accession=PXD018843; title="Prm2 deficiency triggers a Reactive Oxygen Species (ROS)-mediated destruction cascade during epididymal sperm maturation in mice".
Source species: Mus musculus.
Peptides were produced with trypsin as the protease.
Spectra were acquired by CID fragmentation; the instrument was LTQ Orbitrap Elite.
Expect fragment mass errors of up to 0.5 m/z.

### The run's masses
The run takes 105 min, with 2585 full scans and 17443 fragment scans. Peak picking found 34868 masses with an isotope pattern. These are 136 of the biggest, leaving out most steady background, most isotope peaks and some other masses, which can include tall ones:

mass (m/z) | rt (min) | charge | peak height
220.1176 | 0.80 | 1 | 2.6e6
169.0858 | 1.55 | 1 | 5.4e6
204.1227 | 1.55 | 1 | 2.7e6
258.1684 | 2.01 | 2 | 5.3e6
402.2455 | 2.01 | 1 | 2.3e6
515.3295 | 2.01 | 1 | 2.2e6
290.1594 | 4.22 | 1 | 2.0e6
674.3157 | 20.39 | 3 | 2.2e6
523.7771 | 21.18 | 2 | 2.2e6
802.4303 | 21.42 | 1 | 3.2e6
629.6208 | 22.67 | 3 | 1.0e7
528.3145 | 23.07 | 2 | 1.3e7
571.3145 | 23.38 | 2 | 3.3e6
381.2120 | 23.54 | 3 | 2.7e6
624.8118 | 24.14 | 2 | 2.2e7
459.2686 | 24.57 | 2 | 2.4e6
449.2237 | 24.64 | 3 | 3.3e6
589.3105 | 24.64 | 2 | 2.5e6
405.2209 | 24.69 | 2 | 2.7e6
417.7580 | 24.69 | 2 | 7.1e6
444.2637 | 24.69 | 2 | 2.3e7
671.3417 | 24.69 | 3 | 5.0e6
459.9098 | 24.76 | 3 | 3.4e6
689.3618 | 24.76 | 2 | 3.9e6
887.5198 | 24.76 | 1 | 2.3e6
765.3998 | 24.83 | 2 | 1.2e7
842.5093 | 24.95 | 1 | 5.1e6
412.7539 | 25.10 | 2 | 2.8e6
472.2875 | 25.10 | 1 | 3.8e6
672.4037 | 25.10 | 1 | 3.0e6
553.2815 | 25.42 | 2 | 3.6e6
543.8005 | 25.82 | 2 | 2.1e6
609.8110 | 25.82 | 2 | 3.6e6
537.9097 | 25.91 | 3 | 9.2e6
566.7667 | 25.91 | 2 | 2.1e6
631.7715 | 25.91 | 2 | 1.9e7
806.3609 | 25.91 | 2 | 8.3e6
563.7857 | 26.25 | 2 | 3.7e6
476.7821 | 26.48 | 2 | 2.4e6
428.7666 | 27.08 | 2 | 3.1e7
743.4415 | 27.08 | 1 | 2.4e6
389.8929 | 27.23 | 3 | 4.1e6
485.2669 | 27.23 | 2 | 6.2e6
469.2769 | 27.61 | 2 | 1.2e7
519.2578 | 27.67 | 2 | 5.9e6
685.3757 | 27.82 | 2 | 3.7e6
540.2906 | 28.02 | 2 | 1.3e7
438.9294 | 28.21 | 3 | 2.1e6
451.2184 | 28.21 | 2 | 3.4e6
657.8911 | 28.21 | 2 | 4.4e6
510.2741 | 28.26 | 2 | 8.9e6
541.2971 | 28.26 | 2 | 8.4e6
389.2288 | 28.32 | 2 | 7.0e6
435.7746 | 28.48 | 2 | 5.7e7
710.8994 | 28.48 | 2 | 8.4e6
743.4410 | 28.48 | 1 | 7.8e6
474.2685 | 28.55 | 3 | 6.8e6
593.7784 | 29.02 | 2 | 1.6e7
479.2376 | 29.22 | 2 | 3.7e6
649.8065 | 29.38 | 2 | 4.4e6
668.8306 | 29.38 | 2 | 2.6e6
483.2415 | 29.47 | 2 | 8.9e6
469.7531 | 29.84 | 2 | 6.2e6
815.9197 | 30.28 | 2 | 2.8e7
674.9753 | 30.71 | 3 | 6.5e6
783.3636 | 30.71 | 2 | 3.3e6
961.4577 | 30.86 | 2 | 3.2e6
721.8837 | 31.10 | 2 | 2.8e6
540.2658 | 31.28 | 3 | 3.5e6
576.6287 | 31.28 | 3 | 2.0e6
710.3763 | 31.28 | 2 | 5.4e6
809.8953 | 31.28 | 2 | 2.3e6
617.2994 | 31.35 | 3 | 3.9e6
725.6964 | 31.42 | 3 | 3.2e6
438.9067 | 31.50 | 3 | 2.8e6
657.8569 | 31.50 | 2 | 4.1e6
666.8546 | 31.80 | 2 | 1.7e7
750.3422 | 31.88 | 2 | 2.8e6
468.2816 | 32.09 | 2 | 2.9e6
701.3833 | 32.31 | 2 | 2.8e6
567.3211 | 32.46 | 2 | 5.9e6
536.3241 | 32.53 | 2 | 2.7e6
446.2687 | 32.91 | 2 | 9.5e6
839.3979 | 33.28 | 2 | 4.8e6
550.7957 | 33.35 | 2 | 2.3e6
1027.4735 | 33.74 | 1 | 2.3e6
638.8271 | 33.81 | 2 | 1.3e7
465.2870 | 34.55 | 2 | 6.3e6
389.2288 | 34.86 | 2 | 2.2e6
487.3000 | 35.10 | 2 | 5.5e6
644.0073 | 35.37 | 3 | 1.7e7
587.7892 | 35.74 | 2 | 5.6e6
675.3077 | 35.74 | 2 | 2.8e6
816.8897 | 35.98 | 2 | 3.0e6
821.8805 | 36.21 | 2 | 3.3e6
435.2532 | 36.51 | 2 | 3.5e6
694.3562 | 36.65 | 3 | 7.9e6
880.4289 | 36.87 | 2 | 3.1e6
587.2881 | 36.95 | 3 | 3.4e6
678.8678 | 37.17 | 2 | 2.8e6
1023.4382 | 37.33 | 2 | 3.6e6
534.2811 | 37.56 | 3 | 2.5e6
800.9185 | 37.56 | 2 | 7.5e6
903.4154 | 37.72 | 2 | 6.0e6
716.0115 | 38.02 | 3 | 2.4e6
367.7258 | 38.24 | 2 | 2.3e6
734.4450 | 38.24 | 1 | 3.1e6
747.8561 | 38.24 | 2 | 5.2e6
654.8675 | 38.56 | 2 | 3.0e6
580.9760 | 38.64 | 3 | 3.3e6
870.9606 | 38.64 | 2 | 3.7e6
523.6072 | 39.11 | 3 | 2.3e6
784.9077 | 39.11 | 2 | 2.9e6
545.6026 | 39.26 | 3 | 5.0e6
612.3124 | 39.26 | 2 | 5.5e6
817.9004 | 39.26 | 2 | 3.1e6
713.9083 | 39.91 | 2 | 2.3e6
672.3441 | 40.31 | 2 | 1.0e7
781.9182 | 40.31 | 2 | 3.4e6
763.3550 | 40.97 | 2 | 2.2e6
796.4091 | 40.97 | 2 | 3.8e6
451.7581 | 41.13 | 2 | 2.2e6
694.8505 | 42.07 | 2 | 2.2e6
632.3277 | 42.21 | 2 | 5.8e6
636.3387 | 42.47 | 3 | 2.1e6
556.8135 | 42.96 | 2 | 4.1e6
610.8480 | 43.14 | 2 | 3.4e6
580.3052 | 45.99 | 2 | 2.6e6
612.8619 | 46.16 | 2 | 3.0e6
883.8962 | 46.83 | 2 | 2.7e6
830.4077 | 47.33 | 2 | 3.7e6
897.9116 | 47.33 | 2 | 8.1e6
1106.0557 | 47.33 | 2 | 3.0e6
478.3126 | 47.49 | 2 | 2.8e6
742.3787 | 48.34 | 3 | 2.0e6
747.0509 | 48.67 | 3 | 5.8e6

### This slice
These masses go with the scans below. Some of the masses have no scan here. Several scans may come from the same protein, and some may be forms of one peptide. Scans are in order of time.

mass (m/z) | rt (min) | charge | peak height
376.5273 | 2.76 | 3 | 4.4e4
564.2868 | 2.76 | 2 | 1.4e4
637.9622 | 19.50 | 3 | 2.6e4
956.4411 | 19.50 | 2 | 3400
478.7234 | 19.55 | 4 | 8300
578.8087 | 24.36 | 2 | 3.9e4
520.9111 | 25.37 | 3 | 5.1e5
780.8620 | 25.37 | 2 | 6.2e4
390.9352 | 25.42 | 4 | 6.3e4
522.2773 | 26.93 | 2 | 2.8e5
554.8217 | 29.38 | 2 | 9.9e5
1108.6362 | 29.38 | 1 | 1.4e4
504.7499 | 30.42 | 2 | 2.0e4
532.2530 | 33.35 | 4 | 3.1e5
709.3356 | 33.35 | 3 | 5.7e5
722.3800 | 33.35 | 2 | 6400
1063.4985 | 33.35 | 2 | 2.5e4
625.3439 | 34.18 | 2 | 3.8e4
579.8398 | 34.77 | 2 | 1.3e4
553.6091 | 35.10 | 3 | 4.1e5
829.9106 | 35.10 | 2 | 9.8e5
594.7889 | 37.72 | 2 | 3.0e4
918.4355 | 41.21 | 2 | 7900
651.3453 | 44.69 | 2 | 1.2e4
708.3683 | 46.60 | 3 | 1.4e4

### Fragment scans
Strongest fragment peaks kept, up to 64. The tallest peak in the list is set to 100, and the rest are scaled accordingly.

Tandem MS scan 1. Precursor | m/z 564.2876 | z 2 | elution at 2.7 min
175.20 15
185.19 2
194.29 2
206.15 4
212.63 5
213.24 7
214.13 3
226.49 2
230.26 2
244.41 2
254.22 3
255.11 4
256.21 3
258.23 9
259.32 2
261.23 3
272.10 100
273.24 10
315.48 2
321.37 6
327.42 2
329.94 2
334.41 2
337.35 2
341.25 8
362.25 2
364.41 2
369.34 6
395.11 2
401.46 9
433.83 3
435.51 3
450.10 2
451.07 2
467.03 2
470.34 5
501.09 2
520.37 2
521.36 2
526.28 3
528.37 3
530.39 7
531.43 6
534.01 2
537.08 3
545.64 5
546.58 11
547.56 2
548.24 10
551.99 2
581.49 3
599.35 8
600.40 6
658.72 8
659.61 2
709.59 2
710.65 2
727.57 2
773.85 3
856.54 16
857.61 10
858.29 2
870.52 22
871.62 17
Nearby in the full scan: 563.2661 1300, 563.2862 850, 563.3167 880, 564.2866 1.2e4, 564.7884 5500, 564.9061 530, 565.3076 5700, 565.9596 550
Match: TGVPDKEEPR (confidence 99%)
Ion assignments:
y1 175.20
a3 230.26
y2-H2O 254.22
b3 258.23
y2 272.10
b4-H2O 337.35
y3 401.46
b5 470.34
y4 530.39
b6-NH3 581.49
b8 856.54
b8 isotope 857.61
y7 870.52

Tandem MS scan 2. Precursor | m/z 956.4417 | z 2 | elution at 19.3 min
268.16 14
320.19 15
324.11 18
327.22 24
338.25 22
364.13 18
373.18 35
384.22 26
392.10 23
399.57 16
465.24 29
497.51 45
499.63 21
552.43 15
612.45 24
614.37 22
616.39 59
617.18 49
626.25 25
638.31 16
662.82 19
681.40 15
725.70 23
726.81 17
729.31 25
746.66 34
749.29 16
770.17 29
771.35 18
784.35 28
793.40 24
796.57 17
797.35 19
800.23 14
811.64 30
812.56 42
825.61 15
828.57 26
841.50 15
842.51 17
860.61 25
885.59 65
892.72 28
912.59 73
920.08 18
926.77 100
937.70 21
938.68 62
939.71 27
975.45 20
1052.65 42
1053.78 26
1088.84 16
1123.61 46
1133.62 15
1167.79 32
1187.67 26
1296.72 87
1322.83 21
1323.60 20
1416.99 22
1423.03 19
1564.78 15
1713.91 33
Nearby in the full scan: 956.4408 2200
Match: KRPDEVPDDDEPAGPM(ox)K (confidence 99%)
Ion assignments:
b4 497.51
y6 616.39
y8-H2O 842.51
y8 860.61
y16++ 892.72
b8 937.70
y9 975.45
b9 1052.65
b9 isotope 1053.78
b10 1167.79
y11 1187.67
b11 1296.72

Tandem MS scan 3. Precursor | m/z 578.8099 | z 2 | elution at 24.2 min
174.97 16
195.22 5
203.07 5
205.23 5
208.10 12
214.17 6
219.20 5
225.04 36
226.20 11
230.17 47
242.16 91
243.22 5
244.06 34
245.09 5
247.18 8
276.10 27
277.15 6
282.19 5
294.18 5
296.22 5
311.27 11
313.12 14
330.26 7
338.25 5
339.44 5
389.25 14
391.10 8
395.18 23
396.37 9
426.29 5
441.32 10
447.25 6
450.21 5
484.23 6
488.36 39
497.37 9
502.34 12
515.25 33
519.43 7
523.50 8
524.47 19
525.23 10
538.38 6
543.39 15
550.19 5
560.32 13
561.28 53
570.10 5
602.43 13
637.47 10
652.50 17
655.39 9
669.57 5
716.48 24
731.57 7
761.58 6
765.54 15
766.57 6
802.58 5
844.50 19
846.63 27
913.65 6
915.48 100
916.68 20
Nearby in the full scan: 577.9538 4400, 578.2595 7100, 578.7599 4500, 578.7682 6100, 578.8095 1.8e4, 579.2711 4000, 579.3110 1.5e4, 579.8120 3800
Match: LQAQNNPFPK (confidence 99%)
Ion assignments:
a2 214.17
b2 242.16
y2 244.06
b3-NH3 296.22
b3 313.12
b4 441.32
y4 488.36
b5-NH3 538.38
y5 602.43
y6 716.48
y7 844.50
y8 915.48

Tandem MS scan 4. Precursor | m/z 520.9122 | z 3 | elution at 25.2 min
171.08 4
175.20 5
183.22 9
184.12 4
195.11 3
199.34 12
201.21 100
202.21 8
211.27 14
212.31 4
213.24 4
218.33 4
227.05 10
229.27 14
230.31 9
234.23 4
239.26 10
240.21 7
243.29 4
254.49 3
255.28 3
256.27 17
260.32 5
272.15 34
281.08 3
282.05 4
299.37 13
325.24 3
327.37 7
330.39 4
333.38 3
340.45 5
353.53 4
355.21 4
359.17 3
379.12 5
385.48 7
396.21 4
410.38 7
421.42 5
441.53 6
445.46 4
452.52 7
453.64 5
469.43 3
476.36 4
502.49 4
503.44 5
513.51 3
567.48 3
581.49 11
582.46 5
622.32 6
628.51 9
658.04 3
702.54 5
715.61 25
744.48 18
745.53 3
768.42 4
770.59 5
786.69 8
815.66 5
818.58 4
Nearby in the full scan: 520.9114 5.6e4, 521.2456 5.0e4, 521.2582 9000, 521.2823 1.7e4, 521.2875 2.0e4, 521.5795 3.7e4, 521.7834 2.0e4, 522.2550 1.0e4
Match: DITHNVHYENYR (confidence 90%)
Ion assignments:
y1 175.20
a2 201.21
b2-H2O 211.27
y3++ 227.05
b2 229.27
b3 330.39
y6++ 441.53
y4 or b5 581.49
y5 744.48
y5 isotope 745.53

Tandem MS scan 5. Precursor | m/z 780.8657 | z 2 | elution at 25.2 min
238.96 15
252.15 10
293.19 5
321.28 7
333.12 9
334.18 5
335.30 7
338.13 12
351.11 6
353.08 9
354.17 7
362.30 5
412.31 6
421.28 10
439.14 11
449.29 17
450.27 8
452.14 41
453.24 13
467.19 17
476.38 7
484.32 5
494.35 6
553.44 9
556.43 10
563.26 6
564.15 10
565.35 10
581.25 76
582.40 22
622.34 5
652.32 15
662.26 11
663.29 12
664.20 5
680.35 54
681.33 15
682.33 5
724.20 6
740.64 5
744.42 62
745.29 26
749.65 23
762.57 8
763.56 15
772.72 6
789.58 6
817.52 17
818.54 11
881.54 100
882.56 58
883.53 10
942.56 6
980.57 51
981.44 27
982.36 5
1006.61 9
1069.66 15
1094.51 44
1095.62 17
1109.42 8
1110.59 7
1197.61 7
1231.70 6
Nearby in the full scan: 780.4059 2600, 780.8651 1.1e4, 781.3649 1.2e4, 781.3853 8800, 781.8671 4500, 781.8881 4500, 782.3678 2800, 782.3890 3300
Match: DITHNVHYENYR (confidence 99%)
Ion assignments:
y2-NH3 321.28
y2 338.13
a4 439.14
b4-H2O 449.29
y3 452.14
y3 isotope 453.24
b4 467.19
b5-NH3 or y4-NH3 564.15
y4 or b5 581.25
a6 652.32
b6-H2O 662.26
b6-NH3 663.29
b6-NH3 isotope 664.20
b6 680.35
b6 isotope 681.33
y5 744.42
y5 isotope 745.29
b7 817.52
b7 isotope 818.54
y6 881.54
y6 isotope 882.56
y7 980.57
y7 isotope 981.44
y8 1094.51
y8 isotope 1095.62
b9 1109.42
y9 1231.70

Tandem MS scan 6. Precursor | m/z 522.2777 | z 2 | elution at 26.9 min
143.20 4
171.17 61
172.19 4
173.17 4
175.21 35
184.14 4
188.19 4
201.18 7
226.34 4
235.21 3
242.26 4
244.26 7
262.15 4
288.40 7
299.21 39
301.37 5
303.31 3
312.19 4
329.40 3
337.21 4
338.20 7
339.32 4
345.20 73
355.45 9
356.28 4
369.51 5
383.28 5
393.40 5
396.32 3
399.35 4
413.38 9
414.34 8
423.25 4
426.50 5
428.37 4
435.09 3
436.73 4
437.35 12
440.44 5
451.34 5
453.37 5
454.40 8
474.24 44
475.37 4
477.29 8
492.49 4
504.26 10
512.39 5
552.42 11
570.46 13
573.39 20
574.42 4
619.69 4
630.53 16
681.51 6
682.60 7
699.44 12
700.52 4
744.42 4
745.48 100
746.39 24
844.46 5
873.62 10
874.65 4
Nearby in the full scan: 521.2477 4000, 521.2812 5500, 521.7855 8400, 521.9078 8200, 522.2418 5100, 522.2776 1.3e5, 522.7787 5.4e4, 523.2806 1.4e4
Match: GLQN(deam)GVEGLR (confidence 99%)
Ion assignments:
a2 143.20
b2 171.17
y1 175.21
y2 288.40
b3 299.21
y3 345.20
b4-H2O 396.32
y8++ 437.35
b5-H2O 453.37
b5-NH3 454.40
y4 474.24
y4 isotope 475.37
b6-H2O 552.42
b6 570.46
y5 573.39
y5 isotope 574.42
y6 630.53
b7-H2O 681.51
b7 699.44
b7 isotope 700.52
y7 745.48
y7 isotope 746.39
y8 873.62
y8 isotope 874.65

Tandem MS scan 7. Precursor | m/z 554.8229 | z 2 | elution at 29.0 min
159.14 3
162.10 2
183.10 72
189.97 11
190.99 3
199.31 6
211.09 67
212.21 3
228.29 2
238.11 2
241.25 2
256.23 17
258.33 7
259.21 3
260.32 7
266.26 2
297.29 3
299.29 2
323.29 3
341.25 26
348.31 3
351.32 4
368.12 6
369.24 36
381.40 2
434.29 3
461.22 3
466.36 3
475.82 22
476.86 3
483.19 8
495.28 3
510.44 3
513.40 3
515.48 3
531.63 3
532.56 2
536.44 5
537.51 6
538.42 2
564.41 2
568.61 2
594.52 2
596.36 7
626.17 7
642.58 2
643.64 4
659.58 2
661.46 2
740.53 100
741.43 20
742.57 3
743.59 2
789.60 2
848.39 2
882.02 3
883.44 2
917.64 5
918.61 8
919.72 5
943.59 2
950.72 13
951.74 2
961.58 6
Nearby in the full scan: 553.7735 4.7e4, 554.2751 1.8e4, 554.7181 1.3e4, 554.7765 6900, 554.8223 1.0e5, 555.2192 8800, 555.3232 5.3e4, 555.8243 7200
Match: SAPIPGATGPIK (confidence 98%)
Ion assignments:
b2 159.14
a3 228.29
b3 256.23
y2 260.32
a4 341.25
b4-H2O 351.32
b4 369.24
b5 466.36
y10++ 475.82
y5 515.48
b7 594.52
y8 740.53
y8 isotope 741.43
y10 950.72
y10 isotope 951.74

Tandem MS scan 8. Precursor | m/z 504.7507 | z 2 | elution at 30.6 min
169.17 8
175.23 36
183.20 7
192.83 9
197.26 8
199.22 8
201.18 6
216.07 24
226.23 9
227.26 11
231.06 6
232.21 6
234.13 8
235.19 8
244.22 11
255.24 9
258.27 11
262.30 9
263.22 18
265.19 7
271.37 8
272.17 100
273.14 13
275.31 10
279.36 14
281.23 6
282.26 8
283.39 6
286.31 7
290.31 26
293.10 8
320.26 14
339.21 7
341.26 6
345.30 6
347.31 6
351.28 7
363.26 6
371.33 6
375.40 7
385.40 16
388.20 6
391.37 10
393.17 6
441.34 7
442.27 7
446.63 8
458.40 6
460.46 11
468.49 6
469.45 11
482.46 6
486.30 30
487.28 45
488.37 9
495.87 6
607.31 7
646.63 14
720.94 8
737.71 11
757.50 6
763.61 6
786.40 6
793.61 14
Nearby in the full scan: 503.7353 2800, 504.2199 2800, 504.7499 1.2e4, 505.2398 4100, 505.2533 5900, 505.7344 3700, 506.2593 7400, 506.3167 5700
Match: TNM(ox)FNIPR (confidence 55%); alternatively none of these (confidence 45%)
Ion assignments:
y1 175.23
b2-NH3 199.22
b2 216.07
y2-NH3 255.24
y2 272.17
b3-H2O 345.30
b3 363.26
y3 385.40
b5-NH3 607.31
y5 646.63
y6 793.61

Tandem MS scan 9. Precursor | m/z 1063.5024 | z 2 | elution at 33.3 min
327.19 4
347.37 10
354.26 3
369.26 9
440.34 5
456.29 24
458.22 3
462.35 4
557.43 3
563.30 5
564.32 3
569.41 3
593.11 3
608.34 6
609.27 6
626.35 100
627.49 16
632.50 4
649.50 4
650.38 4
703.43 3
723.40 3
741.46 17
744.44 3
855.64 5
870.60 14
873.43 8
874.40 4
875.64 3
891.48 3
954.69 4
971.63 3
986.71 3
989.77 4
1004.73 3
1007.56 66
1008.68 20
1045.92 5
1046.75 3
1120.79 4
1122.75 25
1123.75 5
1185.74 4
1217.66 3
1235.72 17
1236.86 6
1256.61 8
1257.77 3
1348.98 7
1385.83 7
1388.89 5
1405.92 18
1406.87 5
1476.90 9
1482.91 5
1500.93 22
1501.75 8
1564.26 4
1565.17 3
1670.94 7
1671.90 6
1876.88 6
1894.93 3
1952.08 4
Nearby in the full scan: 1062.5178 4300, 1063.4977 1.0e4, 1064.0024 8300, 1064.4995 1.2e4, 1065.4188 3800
Match: FASEQSAGLLDHEDGISHGR (confidence 99%)
Ion assignments:
y3 369.26
y4 456.29
b5 563.30
y5 569.41
y6-H2O 608.34
y6 626.35
y6 isotope 627.49
b6-H2O 632.50
b6 650.38
b7-H2O 703.43
y7-H2O 723.40
y7 741.46
y8 870.60
b9-H2O 873.43
b9-H2O isotope 874.40
b9 891.48
y18++ 954.69
b10-H2O 986.71
b10 1004.73
y9 1007.56
y9 isotope 1008.68
y10 1122.75
y10 isotope 1123.75
y11-H2O 1217.66
y11 1235.72
y11 isotope 1236.86
b12 1256.61
b12 isotope 1257.77
y12 1348.98
b13 1385.83
y13-NH3 1388.89
y13 1405.92
y13 isotope 1406.87
y14 1476.90
b14-H2O 1482.91
b14 1500.93
b14 isotope 1501.75
b16 1670.94
b16 isotope 1671.90
b18-H2O 1876.88
b18 1894.93
b19 1952.08

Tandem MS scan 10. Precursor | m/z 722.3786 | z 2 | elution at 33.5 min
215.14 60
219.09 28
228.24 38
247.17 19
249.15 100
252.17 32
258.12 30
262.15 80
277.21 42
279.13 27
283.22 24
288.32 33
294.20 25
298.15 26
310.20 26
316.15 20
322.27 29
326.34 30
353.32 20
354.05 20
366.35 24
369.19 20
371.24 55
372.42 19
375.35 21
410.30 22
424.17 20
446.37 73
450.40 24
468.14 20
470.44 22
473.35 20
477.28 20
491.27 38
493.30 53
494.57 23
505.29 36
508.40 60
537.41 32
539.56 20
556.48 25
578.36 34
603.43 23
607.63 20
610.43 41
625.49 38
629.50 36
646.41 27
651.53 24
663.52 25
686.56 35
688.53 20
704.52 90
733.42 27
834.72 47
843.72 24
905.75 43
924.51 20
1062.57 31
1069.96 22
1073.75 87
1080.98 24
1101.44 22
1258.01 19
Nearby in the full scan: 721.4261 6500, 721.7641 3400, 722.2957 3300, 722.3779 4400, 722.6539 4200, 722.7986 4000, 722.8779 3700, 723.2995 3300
Match: N(deam)APSPAATSSLAISR (confidence 85%); alternatively none of these (confidence 15%)
Ion assignments:
y2 262.15
b4-H2O 353.32
b4 371.24
b4 isotope 372.42
y3 375.35
y4 446.37
b5-H2O 450.40
b5 468.14
y11++ 537.41
b6 539.56
b7 610.43
y6 646.41
y7 733.42
y8 834.72
y9 905.75
y11 1073.75
y13 1258.01

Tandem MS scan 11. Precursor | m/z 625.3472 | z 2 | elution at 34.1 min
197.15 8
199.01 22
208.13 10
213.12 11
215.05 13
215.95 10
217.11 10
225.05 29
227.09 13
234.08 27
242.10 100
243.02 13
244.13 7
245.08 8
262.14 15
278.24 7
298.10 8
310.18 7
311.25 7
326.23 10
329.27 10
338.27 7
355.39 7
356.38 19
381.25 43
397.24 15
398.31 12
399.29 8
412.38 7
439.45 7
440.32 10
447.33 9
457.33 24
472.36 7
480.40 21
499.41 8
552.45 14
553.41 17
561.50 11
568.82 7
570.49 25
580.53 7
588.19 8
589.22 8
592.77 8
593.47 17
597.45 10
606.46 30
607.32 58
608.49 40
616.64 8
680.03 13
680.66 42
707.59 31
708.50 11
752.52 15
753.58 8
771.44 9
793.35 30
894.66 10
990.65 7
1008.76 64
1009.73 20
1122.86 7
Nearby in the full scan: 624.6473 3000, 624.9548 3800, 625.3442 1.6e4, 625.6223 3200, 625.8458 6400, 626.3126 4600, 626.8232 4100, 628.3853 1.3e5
Match: IQNTLSLVM(ox)SK (confidence 99%)
Ion assignments:
b2-NH3 225.05
y2 234.08
b2 242.10
b3-H2O 338.27
b3 356.38
y3 381.25
y7++ 397.24
b4-H2O 439.45
b4-NH3 440.32
b4 457.33
y4 480.40
b5-H2O 552.45
b5-NH3 553.41
y10++ 568.82
b5 570.49
y5 593.47
parent-H2O++ 616.64
y6 680.66
b7-H2O 752.52
y7 793.35
y8 894.66
y9-H2O 990.65
y9 1008.76
y9 isotope 1009.73

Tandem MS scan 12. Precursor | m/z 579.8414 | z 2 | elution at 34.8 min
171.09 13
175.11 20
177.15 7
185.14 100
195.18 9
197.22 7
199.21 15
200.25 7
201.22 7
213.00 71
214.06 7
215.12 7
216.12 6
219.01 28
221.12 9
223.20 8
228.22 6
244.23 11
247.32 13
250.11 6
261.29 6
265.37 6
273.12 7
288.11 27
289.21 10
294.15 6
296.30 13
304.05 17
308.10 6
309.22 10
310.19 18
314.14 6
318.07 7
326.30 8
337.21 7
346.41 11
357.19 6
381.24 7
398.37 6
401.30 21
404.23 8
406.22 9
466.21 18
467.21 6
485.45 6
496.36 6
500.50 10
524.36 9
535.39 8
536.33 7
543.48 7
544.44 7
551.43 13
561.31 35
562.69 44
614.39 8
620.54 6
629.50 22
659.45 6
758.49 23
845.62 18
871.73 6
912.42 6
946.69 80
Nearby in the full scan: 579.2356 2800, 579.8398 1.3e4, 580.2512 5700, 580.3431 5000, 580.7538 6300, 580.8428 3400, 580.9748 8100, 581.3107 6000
Match: IVTSEEVIIR (confidence 99%)
Ion assignments:
y1 175.11
a2 185.14
b2-H2O 195.18
b2 213.00
y2 288.11
b3-H2O 296.30
b3 314.14
b4 or y3 401.30
y4 500.50
y5 629.50
b6 659.45
y6 or b7 758.49
y7 845.62
b8 871.73
y8 946.69

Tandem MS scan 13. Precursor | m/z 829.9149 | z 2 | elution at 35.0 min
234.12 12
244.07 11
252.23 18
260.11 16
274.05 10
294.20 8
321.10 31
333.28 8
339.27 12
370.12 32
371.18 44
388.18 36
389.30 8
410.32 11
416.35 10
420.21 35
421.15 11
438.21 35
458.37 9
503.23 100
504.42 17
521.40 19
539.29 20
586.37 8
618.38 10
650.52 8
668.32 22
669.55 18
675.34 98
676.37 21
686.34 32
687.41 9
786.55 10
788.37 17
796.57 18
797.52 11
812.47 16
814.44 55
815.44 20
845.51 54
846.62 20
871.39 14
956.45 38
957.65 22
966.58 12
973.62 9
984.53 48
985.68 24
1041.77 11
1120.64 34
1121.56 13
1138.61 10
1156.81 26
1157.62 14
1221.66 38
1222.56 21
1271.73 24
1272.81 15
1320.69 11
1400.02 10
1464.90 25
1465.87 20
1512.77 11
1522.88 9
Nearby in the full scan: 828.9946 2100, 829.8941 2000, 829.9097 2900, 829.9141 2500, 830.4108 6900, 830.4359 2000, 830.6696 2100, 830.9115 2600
Match: HGGSVTFQGIGDDQIK (confidence 99%)
Ion assignments:
b3-H2O 234.12
b3 252.23
y2 260.11
b4-H2O 321.10
b4 339.27
y3 388.18
y3 isotope 389.30
a5 410.32
b5-H2O 420.21
b5-H2O isotope 421.15
b5 438.21
y4 503.23
y4 isotope 504.42
b11++ or b6-H2O 521.40
b6 539.29
y5 618.38
b7-H2O 668.32
y6 675.34
y6 isotope 676.37
b7 686.34
b7 isotope 687.41
y7 788.37
b8 814.44
b8 isotope 815.44
y8 845.51
y8 isotope 846.62
b9 871.39
b10-H2O 966.58
y9 973.62
b10 984.53
b10 isotope 985.68
y10 1120.64
y10 isotope 1121.56
b12-H2O 1138.61
y11 1221.66
y11 isotope 1222.56
b13 1271.73
b13 isotope 1272.81
y12 1320.69
y14 1464.90
y14 isotope 1465.87
b15 1512.77

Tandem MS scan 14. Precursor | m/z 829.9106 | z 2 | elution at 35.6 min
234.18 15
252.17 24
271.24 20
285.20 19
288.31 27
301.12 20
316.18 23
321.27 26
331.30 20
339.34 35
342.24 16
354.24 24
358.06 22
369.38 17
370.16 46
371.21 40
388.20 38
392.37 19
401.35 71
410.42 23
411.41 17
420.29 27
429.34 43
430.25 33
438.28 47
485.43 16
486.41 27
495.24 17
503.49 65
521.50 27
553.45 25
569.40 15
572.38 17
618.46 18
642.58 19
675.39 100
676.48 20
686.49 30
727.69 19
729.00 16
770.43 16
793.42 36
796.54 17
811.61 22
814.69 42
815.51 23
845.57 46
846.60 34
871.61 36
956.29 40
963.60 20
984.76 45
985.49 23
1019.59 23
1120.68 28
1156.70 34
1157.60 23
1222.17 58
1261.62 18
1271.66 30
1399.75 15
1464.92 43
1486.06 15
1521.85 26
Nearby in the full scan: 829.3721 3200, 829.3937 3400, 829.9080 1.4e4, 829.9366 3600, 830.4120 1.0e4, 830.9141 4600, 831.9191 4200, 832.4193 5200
The same precursor as scan 13. The peaks in common include that scan's b13, y3, y4, y5, y6, y8, y10 and y14.
Match: HGGSVTFQGIGDDQIK (confidence 99%)
Ion assignments:
b3-H2O 234.18
b3 252.17
b4-H2O 321.27
b4 339.34
y3 388.20
a5 410.42
b5-H2O 420.29
b5 438.28
y4-H2O 485.43
y4-NH3 486.41
y4 503.49
b6-H2O or b11++ 521.50
y5 618.46
y6 675.39
y6 isotope 676.48
b7 686.49
b8-H2O 796.54
b8 814.69
b8 isotope 815.51
y8 845.57
b9 871.61
b10 984.76
y10 1120.68
b12 1156.70
b12 isotope 1157.60
b13 1271.66
b14 1399.75
y14 1464.92
y15 1521.85

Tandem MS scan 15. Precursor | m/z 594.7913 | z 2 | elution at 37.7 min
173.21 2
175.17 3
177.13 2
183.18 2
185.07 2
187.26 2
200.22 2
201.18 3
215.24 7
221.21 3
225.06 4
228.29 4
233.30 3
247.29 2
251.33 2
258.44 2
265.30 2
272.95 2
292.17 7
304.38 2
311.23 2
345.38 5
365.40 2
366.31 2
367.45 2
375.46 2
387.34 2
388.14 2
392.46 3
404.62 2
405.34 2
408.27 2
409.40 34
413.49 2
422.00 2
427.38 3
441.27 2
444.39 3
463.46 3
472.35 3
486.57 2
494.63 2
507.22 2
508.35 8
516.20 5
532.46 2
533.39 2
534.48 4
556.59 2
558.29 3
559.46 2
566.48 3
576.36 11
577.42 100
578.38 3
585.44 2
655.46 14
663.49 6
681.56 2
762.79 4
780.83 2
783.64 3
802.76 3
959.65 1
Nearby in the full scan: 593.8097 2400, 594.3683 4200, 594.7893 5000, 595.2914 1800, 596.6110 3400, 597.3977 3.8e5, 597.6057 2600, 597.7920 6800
Match: ELYQFVSM(ox)R (confidence 98%)
Ion assignments:
y1 175.17
a2 215.24
y3 409.40
y4 508.35
b4 534.48
y5 655.46
b5-H2O 663.49
y6 783.64

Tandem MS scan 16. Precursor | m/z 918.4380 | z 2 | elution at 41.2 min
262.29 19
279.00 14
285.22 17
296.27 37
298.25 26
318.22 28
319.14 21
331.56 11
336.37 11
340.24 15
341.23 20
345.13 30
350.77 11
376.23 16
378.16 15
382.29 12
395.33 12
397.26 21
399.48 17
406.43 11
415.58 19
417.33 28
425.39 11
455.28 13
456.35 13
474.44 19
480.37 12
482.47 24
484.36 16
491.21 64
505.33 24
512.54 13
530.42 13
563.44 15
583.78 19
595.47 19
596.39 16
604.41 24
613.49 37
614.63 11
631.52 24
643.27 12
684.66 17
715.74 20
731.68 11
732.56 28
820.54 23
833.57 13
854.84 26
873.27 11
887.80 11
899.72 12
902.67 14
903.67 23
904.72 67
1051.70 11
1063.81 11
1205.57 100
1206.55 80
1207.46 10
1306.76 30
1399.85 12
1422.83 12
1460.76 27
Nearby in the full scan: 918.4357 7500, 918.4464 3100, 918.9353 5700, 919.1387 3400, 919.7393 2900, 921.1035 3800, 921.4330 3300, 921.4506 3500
Match: LTVTDTPGFGDQIN(deam)NDK (confidence 90%); alternatively LTVTDTPGFGDQINN(deam)DK (confidence 10%)
Same sequence; the site is what is uncertain.
Ion assignments, assuming the first:
y2 262.29
b3-H2O 296.27
y3 376.23
b4-H2O 397.26
b4 415.58
y4 491.21
b5-H2O 512.54
b5 530.42
y5 604.41
b6-H2O 613.49
b6-H2O isotope 614.63
b6 631.52
y6 732.56
y8 904.72
y9 1051.70
y11 1205.57
y11 isotope 1206.55
y12 1306.76
b14 1460.76

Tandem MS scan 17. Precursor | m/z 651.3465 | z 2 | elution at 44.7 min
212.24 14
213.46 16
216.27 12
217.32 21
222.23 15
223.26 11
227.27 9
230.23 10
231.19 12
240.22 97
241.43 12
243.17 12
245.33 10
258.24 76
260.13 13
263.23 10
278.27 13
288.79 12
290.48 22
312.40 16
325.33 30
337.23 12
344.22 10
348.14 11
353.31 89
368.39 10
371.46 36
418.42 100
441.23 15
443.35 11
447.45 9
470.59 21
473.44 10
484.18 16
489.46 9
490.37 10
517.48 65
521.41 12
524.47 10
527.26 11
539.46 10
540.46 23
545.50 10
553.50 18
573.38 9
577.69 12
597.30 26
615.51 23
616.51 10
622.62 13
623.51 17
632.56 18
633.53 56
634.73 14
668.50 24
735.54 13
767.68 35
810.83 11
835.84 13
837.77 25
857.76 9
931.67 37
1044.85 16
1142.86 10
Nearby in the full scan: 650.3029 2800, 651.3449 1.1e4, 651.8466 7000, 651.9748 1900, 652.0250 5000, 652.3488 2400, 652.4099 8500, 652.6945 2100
Match: EQIPFAVVGADR (confidence 98%)
Ion assignments:
a2 230.23
b2-H2O 240.22
b2 258.24
y2 290.48
b3-H2O 353.31
b3 371.46
y4 418.42
y5 517.48
b5 615.51
y6 616.51
b6-H2O 668.50
b7-H2O 767.68
y9 931.67
y10 1044.85

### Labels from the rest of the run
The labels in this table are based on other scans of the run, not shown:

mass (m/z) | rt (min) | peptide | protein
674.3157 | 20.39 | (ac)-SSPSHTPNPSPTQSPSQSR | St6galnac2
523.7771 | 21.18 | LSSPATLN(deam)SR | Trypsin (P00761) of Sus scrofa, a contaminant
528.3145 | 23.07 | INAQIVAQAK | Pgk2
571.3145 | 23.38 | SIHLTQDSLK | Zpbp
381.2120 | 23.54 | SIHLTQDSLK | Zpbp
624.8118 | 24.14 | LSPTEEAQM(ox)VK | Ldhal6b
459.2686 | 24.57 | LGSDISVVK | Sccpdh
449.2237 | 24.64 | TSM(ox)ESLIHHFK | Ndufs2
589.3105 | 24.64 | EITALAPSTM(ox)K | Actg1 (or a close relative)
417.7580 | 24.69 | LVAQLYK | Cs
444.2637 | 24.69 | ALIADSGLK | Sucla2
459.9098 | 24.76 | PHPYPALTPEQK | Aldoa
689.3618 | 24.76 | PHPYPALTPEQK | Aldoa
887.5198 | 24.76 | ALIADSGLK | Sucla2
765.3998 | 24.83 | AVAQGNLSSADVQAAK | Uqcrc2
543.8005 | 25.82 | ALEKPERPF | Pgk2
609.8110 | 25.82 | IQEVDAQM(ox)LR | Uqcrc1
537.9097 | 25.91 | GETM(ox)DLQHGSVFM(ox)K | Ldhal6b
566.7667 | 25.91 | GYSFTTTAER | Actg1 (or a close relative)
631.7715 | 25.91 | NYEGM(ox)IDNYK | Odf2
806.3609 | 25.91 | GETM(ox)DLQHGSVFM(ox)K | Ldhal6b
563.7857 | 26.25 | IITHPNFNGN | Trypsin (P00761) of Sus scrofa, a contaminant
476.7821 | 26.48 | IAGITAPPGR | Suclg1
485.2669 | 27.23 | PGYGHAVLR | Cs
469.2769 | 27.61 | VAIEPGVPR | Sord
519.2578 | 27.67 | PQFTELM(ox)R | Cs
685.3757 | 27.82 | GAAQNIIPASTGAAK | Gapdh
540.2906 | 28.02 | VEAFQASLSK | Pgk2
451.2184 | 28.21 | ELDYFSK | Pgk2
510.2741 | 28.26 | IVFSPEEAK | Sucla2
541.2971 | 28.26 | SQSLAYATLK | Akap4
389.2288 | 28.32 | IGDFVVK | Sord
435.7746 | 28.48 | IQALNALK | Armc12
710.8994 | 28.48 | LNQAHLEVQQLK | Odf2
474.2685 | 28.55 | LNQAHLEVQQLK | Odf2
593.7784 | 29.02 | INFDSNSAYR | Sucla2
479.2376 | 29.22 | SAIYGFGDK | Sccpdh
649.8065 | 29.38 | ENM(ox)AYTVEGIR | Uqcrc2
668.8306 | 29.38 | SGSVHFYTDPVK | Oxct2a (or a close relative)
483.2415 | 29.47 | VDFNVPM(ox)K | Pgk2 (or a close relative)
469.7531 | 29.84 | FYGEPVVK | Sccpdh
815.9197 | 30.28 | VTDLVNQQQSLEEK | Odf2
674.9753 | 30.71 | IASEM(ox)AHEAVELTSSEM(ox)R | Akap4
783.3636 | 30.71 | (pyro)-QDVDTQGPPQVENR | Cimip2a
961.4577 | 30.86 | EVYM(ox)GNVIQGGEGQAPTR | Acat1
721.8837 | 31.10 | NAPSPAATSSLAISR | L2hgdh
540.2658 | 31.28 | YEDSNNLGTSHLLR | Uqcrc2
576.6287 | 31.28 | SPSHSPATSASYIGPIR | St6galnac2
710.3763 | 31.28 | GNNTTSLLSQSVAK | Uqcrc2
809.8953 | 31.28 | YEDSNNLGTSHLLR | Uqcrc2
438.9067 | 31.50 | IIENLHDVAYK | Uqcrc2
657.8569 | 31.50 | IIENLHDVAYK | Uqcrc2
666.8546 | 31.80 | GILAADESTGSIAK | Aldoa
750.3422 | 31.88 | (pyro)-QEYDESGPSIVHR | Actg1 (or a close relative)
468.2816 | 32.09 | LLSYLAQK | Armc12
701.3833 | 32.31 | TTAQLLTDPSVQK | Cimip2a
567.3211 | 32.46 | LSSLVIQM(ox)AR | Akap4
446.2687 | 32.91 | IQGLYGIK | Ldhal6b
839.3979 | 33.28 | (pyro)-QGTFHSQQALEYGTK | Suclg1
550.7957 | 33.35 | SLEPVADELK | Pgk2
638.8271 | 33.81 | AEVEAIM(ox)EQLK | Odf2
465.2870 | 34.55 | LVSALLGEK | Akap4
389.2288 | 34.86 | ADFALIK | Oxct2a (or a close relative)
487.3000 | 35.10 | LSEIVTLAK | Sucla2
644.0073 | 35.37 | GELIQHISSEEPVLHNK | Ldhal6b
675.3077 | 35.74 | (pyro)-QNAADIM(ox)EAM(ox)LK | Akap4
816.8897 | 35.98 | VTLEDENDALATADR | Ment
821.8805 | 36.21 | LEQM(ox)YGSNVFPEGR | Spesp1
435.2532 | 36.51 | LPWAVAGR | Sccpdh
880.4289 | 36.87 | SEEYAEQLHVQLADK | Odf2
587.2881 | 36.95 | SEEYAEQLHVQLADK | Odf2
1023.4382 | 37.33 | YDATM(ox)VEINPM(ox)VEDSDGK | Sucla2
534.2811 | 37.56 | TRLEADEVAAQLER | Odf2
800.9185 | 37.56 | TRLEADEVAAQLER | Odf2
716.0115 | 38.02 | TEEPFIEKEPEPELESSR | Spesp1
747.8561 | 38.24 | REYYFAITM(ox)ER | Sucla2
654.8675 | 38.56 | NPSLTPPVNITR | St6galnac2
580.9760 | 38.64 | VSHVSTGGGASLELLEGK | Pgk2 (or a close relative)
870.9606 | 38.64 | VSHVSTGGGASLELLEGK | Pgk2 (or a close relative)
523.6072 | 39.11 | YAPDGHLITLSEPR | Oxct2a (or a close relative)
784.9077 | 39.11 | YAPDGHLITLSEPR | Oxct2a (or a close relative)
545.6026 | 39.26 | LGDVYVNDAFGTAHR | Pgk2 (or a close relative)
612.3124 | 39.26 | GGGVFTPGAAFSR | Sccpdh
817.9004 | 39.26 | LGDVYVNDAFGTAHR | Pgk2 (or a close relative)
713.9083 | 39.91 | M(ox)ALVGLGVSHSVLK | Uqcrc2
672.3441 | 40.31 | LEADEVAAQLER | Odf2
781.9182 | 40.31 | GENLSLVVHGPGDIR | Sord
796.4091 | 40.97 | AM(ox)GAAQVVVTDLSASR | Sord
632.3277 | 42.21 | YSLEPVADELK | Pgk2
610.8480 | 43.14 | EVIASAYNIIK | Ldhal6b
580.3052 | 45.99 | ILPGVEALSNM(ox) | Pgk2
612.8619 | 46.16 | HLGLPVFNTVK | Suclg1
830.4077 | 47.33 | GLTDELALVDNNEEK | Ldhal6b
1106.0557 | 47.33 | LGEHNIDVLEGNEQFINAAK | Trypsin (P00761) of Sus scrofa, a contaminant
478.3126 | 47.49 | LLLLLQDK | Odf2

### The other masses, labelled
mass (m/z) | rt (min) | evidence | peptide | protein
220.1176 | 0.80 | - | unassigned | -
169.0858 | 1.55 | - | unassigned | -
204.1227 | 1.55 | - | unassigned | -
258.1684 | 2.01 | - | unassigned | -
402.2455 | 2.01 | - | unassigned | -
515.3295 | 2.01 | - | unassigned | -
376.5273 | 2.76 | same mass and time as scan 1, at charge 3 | TGVPDKEEPR | Tsbp1
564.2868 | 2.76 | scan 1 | TGVPDKEEPR | Tsbp1
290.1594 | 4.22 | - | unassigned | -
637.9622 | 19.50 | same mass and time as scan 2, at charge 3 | KRPDEVPDDDEPAGPM(ox)K | Nptn
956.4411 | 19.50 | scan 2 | KRPDEVPDDDEPAGPM(ox)K | Nptn
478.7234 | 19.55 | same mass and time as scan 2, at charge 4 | KRPDEVPDDDEPAGPM(ox)K | Nptn
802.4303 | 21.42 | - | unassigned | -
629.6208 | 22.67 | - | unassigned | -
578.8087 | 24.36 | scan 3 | LQAQNNPFPK | Slc25a40
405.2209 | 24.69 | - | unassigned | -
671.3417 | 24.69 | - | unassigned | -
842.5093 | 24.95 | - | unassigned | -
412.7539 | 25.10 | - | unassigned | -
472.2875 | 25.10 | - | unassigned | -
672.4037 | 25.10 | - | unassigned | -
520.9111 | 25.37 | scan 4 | DITHNVHYENYR | Septin12
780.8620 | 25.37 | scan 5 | DITHNVHYENYR | Septin12
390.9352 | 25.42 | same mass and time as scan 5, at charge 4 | DITHNVHYENYR | Septin12
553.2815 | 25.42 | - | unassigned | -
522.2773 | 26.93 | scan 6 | GLQN(deam)GVEGLR | L2hgdh
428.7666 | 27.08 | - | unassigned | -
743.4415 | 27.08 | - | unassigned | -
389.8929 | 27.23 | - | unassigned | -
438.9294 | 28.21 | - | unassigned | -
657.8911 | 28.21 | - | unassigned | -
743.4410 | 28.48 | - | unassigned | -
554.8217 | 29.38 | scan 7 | SAPIPGATGPIK | Tsbp1
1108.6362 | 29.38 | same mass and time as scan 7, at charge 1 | SAPIPGATGPIK | Tsbp1
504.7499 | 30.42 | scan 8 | TNM(ox)FNIPR (uncertain) | Ppp1r36, if the peptide is right
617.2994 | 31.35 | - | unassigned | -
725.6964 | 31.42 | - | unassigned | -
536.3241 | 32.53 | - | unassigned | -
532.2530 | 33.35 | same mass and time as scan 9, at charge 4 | FASEQSAGLLDHEDGISHGR | Tsbp1
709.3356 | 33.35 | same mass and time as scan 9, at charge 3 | FASEQSAGLLDHEDGISHGR | Tsbp1
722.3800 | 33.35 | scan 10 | N(deam)APSPAATSSLAISR | L2hgdh
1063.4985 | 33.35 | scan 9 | FASEQSAGLLDHEDGISHGR | Tsbp1
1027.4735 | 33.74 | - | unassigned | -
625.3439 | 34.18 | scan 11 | IQNTLSLVM(ox)SK | Ppp1r36
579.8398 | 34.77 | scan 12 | IVTSEEVIIR | Nptn
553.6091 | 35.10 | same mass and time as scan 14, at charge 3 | HGGSVTFQGIGDDQIK | Tsbp1
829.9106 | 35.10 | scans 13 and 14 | HGGSVTFQGIGDDQIK | Tsbp1
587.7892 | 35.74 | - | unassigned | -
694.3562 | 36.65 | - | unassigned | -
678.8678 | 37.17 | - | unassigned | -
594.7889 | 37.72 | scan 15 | ELYQFVSM(ox)R | Slc25a40
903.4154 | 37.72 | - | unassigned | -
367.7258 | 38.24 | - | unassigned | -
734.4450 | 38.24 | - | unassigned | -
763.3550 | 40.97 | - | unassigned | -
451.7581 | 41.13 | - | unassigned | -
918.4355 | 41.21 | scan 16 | LTVTDTPGFGDQIN(deam)NDK (site uncertain) | Septin12
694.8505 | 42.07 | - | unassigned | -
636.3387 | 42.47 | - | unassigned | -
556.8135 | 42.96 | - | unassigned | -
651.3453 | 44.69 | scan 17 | EQIPFAVVGADR | Septin12
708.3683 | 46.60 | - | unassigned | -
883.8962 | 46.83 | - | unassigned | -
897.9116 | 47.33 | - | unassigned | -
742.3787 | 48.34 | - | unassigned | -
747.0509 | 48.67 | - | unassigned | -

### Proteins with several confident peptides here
- Scans 1, 7, 9, 13 and 14: 4 peptides of BC051142 protein (Tsbp1, Q80XD0). These scans cover residues 40-59, 77-88, 191-206 and 270-279 of its 286 residues.
- Scans 2 and 12: 2 peptides of Neuroplastin (Nptn, P97300). These scans cover residues 150-159 and 363-379 of its 397 residues.
- Scans 3 and 15: 2 peptides of Mitochondrial glutathione transporter SLC25A40 (Slc25a40, Q8BGP6). These scans cover residues 44-53 and 179-187 of its 337 residues.
- Scans 4, 5, 16 and 17: 3 peptides of Septin-9 (Septin12, A0A2R8VJU7). These scans cover residues 106-122, 241-252 and 298-309 of its 357 residues.
- Scans 6 and 10: 2 peptides of L-2-hydroxyglutarate dehydrogenase, mitochondrial (L2hgdh, Q91YP0). These scans cover residues 157-166 and 438-452 of its 464 residues.